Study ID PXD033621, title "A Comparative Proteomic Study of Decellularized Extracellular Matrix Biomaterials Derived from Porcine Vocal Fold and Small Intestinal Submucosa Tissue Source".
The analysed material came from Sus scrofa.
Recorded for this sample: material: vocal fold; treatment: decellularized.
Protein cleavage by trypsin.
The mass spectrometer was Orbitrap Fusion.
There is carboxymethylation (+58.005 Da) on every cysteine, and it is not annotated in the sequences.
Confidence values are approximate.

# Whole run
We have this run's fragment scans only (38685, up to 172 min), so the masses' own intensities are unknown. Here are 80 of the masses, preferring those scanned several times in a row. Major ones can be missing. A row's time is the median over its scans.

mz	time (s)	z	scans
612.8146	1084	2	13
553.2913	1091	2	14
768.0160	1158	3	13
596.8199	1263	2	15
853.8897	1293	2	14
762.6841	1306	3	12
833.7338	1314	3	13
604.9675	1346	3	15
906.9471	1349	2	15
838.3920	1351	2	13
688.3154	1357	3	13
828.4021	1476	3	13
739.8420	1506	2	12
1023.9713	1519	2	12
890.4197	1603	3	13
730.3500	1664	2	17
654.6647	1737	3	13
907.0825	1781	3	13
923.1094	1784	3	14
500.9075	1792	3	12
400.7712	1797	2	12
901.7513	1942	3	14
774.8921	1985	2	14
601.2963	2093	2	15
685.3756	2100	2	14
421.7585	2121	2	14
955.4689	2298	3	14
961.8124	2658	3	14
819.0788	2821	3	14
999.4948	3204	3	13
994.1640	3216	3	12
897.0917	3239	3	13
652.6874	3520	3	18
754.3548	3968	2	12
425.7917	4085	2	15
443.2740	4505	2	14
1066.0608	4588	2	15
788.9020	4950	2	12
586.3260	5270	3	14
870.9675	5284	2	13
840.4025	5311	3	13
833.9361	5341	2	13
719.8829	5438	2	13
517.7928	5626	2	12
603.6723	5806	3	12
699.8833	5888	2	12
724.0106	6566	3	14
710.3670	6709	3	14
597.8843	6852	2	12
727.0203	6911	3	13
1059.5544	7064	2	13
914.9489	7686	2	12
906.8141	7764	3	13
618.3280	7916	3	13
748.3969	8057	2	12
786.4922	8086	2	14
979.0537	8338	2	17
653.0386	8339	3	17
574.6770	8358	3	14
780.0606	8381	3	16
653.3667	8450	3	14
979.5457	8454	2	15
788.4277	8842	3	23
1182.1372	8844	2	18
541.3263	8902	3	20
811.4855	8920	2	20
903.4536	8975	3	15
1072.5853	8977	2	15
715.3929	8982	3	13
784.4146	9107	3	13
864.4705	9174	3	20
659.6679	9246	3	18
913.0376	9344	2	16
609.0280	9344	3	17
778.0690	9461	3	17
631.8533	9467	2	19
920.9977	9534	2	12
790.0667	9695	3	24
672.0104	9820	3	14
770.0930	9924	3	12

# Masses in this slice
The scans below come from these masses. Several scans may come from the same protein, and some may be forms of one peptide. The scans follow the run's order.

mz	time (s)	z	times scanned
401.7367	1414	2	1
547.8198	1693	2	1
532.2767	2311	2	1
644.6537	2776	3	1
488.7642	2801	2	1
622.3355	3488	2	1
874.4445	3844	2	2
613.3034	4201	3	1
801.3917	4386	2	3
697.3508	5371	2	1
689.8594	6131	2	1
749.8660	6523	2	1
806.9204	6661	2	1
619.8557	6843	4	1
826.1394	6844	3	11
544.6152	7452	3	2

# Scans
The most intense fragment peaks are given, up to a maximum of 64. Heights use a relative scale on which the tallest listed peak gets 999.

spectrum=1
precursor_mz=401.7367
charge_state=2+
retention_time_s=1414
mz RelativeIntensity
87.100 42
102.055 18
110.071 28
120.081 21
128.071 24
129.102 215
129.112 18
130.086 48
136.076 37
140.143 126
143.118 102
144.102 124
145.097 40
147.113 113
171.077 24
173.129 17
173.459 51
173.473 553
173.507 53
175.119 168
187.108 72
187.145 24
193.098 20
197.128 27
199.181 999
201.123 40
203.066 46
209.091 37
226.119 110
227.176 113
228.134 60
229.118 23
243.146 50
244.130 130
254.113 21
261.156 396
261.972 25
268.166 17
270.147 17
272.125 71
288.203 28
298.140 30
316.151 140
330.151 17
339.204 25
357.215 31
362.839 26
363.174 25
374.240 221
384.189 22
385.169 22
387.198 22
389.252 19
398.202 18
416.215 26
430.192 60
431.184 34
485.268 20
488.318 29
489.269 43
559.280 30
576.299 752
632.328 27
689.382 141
Leading candidate: LISDINK (near certain, 98%)
From: Spectrin beta chain (A0A480YNX2)
Marked peaks: 129.10 -> y1-18, 130.09 -> y1-17, 147.11 -> y1, 173.13 -> internal-IS-28, 199.18 -> a2, 201.12 -> internal-IS, 203.07 -> internal-SD, 227.18 -> b2, 228.13 -> internal-IN, 229.12 -> internal-DI, 243.15 -> y2-18, 244.13 -> y2-17, 261.16 -> y2, 298.14 -> internal-ISD-18, 316.15 -> internal-ISD, 357.22 -> y3-17, 374.24 -> y3, 430.19 -> internal-SDIN, 489.27 -> y4, 576.30 -> y5, 689.38 -> y6

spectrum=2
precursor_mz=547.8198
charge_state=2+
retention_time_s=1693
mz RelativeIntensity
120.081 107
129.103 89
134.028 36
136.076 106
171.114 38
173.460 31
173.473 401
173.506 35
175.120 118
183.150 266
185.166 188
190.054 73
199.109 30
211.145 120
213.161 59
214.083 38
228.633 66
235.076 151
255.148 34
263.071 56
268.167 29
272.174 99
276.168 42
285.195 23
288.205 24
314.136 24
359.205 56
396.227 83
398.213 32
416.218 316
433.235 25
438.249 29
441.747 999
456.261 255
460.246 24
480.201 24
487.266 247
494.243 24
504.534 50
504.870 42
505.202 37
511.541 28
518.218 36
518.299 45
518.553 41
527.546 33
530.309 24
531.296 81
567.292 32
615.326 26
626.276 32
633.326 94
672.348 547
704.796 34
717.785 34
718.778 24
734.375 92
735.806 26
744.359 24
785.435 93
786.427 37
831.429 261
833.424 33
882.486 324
Leading candidate: IVPIGQPSQR (near certain, 99%)
From: Tensin 1 (A0A8D1EGZ7)
Marked peaks: 171.11 -> internal-IG, 175.12 -> y1, 183.15 -> internal-PI-28, 185.17 -> a2, 211.15 -> internal-PI, 213.16 -> b2, 268.17 -> internal-PIG, 396.23 -> internal-PIGQ, 433.24 -> y8-17^2, 441.75 -> y8^2, 487.27 -> y4, 615.33 -> y5, 672.35 -> y6, 785.44 -> y7, 882.49 -> y8

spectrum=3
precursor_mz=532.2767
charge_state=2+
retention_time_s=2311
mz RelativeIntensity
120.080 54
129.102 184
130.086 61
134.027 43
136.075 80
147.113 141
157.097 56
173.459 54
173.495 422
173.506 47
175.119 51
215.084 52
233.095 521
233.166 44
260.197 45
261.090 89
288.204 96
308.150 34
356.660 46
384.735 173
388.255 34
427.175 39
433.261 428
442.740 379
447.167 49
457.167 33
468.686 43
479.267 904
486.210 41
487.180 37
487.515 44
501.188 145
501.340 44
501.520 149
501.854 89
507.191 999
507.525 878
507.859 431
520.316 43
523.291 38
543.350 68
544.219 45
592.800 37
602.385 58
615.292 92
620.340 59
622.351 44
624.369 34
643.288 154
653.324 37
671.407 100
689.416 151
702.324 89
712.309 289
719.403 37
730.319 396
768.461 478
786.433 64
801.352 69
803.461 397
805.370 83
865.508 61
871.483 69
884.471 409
Leading candidate: CVNSTLQIK (near certain, 99%)
From: Adenylyl cyclase-associated protein (A0A480VUQ3)
Marked peaks: 129.10 -> y1-18, 130.09 -> y1-17, 134.03 -> a1, 147.11 -> y1, 233.10 -> a2, 260.20 -> y2, 261.09 -> b2, 388.26 -> y3, 501.34 -> y4, 602.39 -> y5, 671.41 -> y6-18, 689.42 -> y6, 786.43 -> y7-17, 803.46 -> y7

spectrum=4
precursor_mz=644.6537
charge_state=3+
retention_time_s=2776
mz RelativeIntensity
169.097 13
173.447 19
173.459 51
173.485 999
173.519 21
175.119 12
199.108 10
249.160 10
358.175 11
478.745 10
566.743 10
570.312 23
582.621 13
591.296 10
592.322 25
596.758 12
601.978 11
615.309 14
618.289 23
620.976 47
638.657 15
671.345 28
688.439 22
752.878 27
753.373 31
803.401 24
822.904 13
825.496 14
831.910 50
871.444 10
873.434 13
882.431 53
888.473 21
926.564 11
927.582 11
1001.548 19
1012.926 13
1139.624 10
Leading candidate: APTGTYSDGQEHSISLIR (near certain, 99%)
From: Basement membrane-specific heparan sulfate proteoglycan core protein (A0A480XDX5)
Marked peaks: 169.10 -> b2, 175.12 -> y1, 570.31 -> y10^2, 620.98 -> y17^3, 638.66 -> prec-18^3, 671.35 -> y12^2, 688.44 -> y6, 752.88 -> y13^2, 753.37 -> y13^2 isotope, 803.40 -> y14^2, 822.90 -> y15-18^2, 825.50 -> y7, 831.91 -> y15^2, 873.43 -> y16-18^2, 882.43 -> y16^2, 1139.62 -> y10

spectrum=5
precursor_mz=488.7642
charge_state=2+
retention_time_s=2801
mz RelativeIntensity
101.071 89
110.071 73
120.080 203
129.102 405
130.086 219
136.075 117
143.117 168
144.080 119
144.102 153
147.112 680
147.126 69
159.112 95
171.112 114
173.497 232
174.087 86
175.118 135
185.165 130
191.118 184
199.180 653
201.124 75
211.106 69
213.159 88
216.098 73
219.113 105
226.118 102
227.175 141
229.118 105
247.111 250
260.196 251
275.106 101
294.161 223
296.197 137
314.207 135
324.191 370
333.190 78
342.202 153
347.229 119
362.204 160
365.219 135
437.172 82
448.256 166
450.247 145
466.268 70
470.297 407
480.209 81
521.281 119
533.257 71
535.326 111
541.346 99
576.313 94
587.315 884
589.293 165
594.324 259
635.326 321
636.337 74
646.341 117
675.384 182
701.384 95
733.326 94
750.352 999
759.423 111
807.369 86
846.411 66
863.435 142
Leading candidate: LLDNAFQR (near certain, 99%)
From: Keratocan (A0A8D0XMK2)
Marked peaks: 101.07 -> immonium Q, 120.08 -> immonium F, 175.12 -> y1, 199.18 -> a2, 227.18 -> b2, 314.21 -> a3, 324.19 -> b3-18, 342.20 -> b3, 450.25 -> y3, 521.28 -> y4, 635.33 -> y5, 733.33 -> y6-17, 750.35 -> y6, 846.41 -> y7-17, 863.44 -> y7

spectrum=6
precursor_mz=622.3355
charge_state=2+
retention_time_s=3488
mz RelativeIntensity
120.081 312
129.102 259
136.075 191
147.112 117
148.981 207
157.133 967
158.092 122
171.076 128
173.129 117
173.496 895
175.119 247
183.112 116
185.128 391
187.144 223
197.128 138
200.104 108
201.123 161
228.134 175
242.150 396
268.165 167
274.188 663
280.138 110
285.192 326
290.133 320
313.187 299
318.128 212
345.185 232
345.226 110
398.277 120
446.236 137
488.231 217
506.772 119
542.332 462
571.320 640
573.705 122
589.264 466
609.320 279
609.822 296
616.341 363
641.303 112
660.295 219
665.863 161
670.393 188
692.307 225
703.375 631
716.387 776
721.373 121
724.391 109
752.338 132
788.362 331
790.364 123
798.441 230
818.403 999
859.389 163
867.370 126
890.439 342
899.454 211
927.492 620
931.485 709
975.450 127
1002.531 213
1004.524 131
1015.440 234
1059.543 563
Leading candidate: LAGALDSGLGDVR (near certain, 99%)
From: Basement membrane-specific heparan sulfate proteoglycan core protein (A0A480XDX5)
Marked peaks: 157.13 -> a2, 158.09 -> y1-17, 175.12 -> y1, 185.13 -> b2, 200.10 -> internal-AGA, 228.13 -> internal-GLG, 242.15 -> b3, 274.19 -> y2, 285.19 -> a4, 313.19 -> b4, 446.24 -> y4, 616.34 -> y6, 703.38 -> y7, 798.44 -> b9, 818.40 -> y8, 931.49 -> y9, 1002.53 -> y10, 1059.54 -> y11

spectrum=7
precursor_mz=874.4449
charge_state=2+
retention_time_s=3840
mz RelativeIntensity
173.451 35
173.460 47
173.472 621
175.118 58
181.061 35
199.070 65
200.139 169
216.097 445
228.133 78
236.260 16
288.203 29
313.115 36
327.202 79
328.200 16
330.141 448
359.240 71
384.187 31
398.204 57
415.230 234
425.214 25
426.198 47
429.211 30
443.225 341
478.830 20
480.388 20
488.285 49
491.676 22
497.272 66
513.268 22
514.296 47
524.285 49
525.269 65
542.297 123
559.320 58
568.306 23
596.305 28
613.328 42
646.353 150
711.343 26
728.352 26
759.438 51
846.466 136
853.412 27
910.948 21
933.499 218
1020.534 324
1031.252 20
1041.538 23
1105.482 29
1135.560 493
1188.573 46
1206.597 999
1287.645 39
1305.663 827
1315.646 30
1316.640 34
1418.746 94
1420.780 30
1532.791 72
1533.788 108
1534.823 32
Leading candidate: SQNIVADSSSLSAEAIR (near certain, 99%)
From: Spectrin beta chain (A0A480YNX2)
Marked peaks: 175.12 -> y1, 199.07 -> b2-17, 200.14 -> internal-NI-28, 216.10 -> b2, 228.13 -> internal-NI, 288.20 -> y2, 313.12 -> b3-17, 327.20 -> internal-NIV, 330.14 -> b3, 359.24 -> y3, 415.23 -> a4, 425.21 -> b4-18, 426.20 -> b4-17, 443.23 -> b4, 488.29 -> y4, 514.30 -> a5, 524.29 -> b5-18, 525.27 -> b5-17, 542.30 -> b5, 559.32 -> y5, 596.31 -> b6-17, 613.33 -> b6, 646.35 -> y6, 728.35 -> b7, 759.44 -> y7, 846.47 -> y8, 933.50 -> y9, 1020.53 -> y10, 1135.56 -> y11, 1188.57 -> y12-18, 1206.60 -> y12, 1287.65 -> y13-18, 1305.66 -> y13, 1418.75 -> y14, 1532.79 -> y15, 1533.79 -> y15 isotope

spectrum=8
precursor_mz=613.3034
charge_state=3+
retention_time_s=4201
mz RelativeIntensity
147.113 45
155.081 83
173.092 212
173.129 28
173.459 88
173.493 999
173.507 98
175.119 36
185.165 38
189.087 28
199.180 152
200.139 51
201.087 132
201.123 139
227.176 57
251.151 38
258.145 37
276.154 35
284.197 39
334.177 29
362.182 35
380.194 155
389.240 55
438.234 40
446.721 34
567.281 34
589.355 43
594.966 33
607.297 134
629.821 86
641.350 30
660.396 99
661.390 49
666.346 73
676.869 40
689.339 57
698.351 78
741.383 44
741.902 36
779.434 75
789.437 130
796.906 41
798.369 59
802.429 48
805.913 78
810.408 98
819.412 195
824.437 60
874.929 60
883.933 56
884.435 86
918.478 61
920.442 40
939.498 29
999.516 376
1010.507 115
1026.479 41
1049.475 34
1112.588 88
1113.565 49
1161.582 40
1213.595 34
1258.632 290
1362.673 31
Leading candidate: AEELHPGWEEASLLEK (near certain, 99%)
From: Basement membrane-specific heparan sulfate proteoglycan core protein (A0A480XDX5)
Marked peaks: 147.11 -> y1, 173.09 -> a2, 201.09 -> b2, 258.15 -> y2-18, 276.15 -> y2, 362.18 -> internal-ELH-18, 380.19 -> internal-ELH, 389.24 -> y3, 589.36 -> y5, 607.30 -> prec-18^3, 629.82 -> y11^2, 660.40 -> y6, 689.34 -> y12-18^2, 698.35 -> y12^2, 789.44 -> y7, 810.41 -> y14-18^2, 819.41 -> y14^2, 874.93 -> y15-18^2, 883.93 -> y15^2, 884.44 -> y15^2 isotope, 918.48 -> y8, 1049.48 -> b9, 1161.58 -> y10, 1258.63 -> y11

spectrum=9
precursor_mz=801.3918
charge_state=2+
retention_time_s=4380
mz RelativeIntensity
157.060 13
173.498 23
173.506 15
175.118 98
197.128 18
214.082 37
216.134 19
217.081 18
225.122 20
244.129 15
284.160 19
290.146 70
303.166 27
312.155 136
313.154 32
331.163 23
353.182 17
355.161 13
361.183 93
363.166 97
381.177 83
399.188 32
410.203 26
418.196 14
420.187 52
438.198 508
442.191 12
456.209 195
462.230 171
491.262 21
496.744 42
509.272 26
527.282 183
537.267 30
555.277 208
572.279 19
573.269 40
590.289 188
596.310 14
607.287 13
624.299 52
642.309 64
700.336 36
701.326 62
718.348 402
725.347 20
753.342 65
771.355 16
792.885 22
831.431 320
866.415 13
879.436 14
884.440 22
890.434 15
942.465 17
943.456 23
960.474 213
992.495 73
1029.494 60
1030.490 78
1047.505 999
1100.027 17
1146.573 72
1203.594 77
Leading candidate: (pyro)-QLSSGVSEIQQTADR (near certain, 99%)
From: Heat shock protein beta-1 (HSPB1, Q5S1U1)
Marked peaks: 175.12 -> y1, 197.13 -> a2, 217.08 -> internal-SE, 225.12 -> b2, 244.13 -> internal-SGV, 284.16 -> a3, 290.15 -> y2, 312.16 -> b3, 331.16 -> internal-SSGV, 361.18 -> y3, 381.18 -> b4-18, 399.19 -> b4, 438.20 -> b5-18, 456.21 -> b5, 462.23 -> y4, 527.28 -> a6, 537.27 -> b6-18, 555.28 -> b6, 572.28 -> y5-18, 590.29 -> y5, 624.30 -> b7-18, 642.31 -> b7, 700.34 -> y6-18, 701.33 -> y6-17, 718.35 -> y6, 753.34 -> b8-18, 771.36 -> b8, 792.89 -> prec-17^2, 831.43 -> y7, 884.44 -> b9, 942.47 -> y8-18, 943.46 -> y8-17, 960.47 -> y8, 1029.49 -> y9-18, 1047.51 -> y9, 1146.57 -> y10, 1203.59 -> y11

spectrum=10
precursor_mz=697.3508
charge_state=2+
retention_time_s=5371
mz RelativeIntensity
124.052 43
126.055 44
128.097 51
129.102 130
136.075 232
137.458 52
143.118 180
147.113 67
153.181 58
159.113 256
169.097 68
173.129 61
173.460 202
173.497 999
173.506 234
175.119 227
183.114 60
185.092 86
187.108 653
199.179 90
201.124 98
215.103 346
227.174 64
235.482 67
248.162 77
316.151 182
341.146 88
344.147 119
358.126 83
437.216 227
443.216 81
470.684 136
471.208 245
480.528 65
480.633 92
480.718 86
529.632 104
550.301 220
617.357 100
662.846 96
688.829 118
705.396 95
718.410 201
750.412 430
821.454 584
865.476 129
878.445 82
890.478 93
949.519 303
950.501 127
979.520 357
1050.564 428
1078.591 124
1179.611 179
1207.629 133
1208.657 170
Leading candidate: DVETQASLLFDR (near certain, 99%)
From: Basement membrane-specific heparan sulfate proteoglycan core protein (A0A480XDX5)
Marked peaks: 173.13 -> internal-SL-28, 175.12 -> y1, 183.11 -> internal-SL-18, 187.11 -> a2, 201.12 -> internal-SL, 215.10 -> b2, 227.17 -> internal-LL, 316.15 -> a3, 344.15 -> b3, 437.22 -> y3, 550.30 -> y4, 750.41 -> y6, 821.45 -> y7, 949.52 -> y8, 1050.56 -> y9, 1179.61 -> y10

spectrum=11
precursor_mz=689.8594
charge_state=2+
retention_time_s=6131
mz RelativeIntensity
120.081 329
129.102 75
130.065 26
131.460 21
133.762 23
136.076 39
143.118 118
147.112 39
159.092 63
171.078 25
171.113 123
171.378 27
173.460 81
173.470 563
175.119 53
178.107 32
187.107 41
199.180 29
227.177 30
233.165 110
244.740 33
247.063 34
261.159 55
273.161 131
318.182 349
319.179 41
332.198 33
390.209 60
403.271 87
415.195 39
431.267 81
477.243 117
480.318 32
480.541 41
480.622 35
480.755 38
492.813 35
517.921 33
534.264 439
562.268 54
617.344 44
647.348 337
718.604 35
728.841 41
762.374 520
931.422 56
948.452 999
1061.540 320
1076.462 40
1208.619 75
Leading candidate: VAFLWDLGSGSAR (near certain, 99%)
From: Basement membrane-specific heparan sulfate proteoglycan core protein (A0A480XDX5)
Marked peaks: 120.08 -> immonium F, 143.12 -> a2, 159.09 -> immonium W, 171.11 -> b2, 175.12 -> y1, 233.17 -> internal-FL-28, 261.16 -> internal-FL, 318.18 -> b3, 332.20 -> internal-AFL, 390.21 -> y4, 403.27 -> a4, 431.27 -> b4, 477.24 -> y5, 534.26 -> y6, 562.27 -> internal-FLWD, 617.34 -> b5, 647.35 -> y7, 762.37 -> y8, 931.42 -> y9-17, 948.45 -> y9, 1061.54 -> y10, 1208.62 -> y11

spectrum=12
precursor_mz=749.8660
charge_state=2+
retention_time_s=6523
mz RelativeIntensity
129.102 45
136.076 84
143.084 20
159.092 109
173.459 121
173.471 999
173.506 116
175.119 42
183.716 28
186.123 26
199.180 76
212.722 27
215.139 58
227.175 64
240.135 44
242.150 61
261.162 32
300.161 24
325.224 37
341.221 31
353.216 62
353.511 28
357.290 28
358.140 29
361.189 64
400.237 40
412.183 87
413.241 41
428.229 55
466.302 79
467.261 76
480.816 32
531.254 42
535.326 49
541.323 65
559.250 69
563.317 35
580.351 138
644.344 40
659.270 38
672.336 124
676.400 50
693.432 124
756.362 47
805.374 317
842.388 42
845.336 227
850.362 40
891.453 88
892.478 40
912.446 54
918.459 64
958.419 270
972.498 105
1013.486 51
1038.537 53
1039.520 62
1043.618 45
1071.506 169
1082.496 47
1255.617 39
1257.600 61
Leading candidate: GALWILGEYCSTK (very likely, 90%)
From: Coatomer subunit beta (COPB1, D2SW95)
Marked peaks: 129.10 -> y1-18, 136.08 -> immonium Y, 159.09 -> immonium W, 242.15 -> b3, 400.24 -> a4, 413.24 -> internal-ILGE, 428.23 -> b4, 659.27 -> y5, 845.34 -> y7, 958.42 -> y8, 1071.51 -> y9

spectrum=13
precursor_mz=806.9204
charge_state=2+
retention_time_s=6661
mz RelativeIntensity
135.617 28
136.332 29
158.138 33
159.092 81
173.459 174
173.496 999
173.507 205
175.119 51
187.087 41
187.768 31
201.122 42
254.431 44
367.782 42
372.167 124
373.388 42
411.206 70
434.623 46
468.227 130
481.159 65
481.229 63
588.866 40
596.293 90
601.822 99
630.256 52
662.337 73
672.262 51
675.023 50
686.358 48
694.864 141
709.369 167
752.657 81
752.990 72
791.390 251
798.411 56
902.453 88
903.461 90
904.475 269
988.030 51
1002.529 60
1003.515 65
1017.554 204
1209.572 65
Leading candidate: (pyro)-QLWGQLIEETEKR (near certain, 99%)
From: Spectrin beta chain (A0A480YNX2)
Marked peaks: 159.09 -> immonium W, 175.12 -> y1, 372.17 -> internal-WGQ, 411.21 -> b3, 468.23 -> b4, 596.29 -> b5, 601.82 -> y10^2, 662.34 -> y5, 686.36 -> y11-17^2, 694.86 -> y11^2, 709.37 -> b6, 791.39 -> y6, 798.41 -> prec-17^2, 904.48 -> y7, 1017.55 -> y8

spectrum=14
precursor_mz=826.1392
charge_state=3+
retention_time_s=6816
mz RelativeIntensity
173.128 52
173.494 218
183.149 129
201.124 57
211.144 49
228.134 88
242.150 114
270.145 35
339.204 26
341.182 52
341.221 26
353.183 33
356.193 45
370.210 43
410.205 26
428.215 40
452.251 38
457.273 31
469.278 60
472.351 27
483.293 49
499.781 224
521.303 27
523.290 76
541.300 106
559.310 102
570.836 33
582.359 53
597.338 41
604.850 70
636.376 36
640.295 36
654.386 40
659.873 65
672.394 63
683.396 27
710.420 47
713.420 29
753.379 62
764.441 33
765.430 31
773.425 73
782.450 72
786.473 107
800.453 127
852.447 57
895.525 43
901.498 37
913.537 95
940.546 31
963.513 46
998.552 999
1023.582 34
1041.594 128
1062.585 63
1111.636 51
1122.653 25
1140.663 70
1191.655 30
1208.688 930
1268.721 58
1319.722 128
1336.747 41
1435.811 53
Leading candidate: VTSASILQLQVQPLPNGQELLVK via the M+1 peak (very likely, 90%)
From: BPI fold containing family B member 1 (BPIFB1, A0A8D1KXC5)
Marked peaks: 173.13 -> a2, 201.12 -> b2, 270.15 -> b3-18, 339.20 -> internal-QPL, 341.18 -> b4-18, 341.22 -> internal-LQV, 356.19 -> internal-QVQ, 370.21 -> internal-QLQ, 428.22 -> b5-18, 469.28 -> internal-QLQV, 472.35 -> y4, 483.29 -> internal-LQLQ, 541.30 -> b6-18, 559.31 -> b6, 654.39 -> b7-18, 659.87 -> y12-17^2, 672.39 -> b7, 786.47 -> y7, 800.45 -> b8, 895.53 -> b9-18, 913.54 -> b9, 1023.58 -> b10-18, 1041.59 -> b10, 1122.65 -> b11-18, 1140.66 -> b11, 1268.72 -> b12

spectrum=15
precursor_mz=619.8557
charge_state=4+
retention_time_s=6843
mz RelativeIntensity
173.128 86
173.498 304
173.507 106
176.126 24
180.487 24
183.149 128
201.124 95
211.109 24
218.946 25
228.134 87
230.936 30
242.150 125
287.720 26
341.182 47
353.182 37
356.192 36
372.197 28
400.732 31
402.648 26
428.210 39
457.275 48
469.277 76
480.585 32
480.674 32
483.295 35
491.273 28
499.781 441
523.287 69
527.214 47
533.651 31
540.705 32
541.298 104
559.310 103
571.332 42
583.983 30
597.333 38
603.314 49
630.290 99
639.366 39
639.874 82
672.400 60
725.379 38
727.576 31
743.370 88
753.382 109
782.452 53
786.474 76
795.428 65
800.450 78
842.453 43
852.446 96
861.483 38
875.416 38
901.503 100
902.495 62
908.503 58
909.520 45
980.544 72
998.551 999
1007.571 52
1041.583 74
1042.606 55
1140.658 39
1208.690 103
Leading candidate: LQGLGHPPLHRLRSSSLPGVQAR (toss-up, 60%); alternatively something else (toss-up, 40%)
From: a variant or close relative of Tensin 1 (A0A8D1EGZ7), if the peptide is right
Marked peaks: 242.15 -> b2, 400.73 -> b8^2, 457.28 -> b9^2, 469.28 -> b5, 782.45 -> y14^2, 800.45 -> b8

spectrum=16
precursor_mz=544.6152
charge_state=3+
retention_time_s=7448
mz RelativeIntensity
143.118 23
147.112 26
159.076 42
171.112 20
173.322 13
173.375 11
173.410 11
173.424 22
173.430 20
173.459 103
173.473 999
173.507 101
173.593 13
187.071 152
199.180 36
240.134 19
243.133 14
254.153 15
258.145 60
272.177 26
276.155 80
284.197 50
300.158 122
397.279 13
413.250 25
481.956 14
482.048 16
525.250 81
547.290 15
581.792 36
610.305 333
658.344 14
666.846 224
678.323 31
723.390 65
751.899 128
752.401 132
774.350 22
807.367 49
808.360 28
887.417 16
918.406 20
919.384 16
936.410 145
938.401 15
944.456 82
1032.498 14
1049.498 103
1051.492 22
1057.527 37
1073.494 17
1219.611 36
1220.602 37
Leading candidate: Q(deam)GLLAVIDAHDTSYK (very likely, 90%)
From: Basement membrane-specific heparan sulfate proteoglycan core protein (A0A480XDX5)
Marked peaks: 147.11 -> y1, 159.08 -> a2, 187.07 -> b2, 284.20 -> internal-GLL, 300.16 -> b3, 525.25 -> y9^2, 610.31 -> y11^2, 666.85 -> y12^2, 723.39 -> y13^2, 751.90 -> y14^2, 752.40 -> y14^2 isotope, 918.41 -> y8-18, 919.38 -> y8-17, 936.41 -> y8, 1049.50 -> y9, 1219.61 -> y11

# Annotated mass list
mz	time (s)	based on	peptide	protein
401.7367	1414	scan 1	LISDINK	Spectrin beta chain (A0A480YNX2)
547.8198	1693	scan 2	IVPIGQPSQR	Tensin 1 (A0A8D1EGZ7)
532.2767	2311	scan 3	CVNSTLQIK	Adenylyl cyclase-associated protein (A0A480VUQ3)
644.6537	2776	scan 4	APTGTYSDGQEHSISLIR	Basement membrane-specific heparan sulfate proteoglycan core protein (A0A480XDX5)
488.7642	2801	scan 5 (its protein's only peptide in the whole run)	LLDNAFQR	Keratocan (A0A8D0XMK2) (rests on one peptide)
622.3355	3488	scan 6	LAGALDSGLGDVR	Basement membrane-specific heparan sulfate proteoglycan core protein (A0A480XDX5)
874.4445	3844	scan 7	SQNIVADSSSLSAEAIR	Spectrin beta chain (A0A480YNX2)
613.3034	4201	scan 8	AEELHPGWEEASLLEK	Basement membrane-specific heparan sulfate proteoglycan core protein (A0A480XDX5)
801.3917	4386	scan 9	(pyro)-QLSSGVSEIQQTADR	HSPB1
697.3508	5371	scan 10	DVETQASLLFDR	Basement membrane-specific heparan sulfate proteoglycan core protein (A0A480XDX5)
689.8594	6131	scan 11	VAFLWDLGSGSAR	Basement membrane-specific heparan sulfate proteoglycan core protein (A0A480XDX5)
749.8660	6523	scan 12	GALWILGEYCSTK	COPB1
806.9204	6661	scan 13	(pyro)-QLWGQLIEETEKR	Spectrin beta chain (A0A480YNX2)
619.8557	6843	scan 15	LQGLGHPPLHRLRSSSLPGVQAR (uncertain)	a variant or close relative of Tensin 1 (A0A8D1EGZ7), if the peptide is right
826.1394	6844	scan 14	VTSASILQLQVQPLPNGQELLVK via the M+1 peak	BPIFB1
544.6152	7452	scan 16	Q(deam)GLLAVIDAHDTSYK	Basement membrane-specific heparan sulfate proteoglycan core protein (A0A480XDX5)

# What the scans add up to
- Scans 1, 7 and 13: 3 peptides of Spectrin beta chain (A0A480YNX2). These scans cover residues 397-403, 1557-1573 and 1581-1593 of its 2373 residues.
- Scans 4, 6, 8, 10, 11 and 16: 6 peptides of Basement membrane-specific heparan sulfate proteoglycan core protein (A0A480XDX5). These scans cover residues 1133-1148, 1669-1681, 1858-1869, 1961-1973, 2183-2197 and 2357-2374 of its 2839 residues.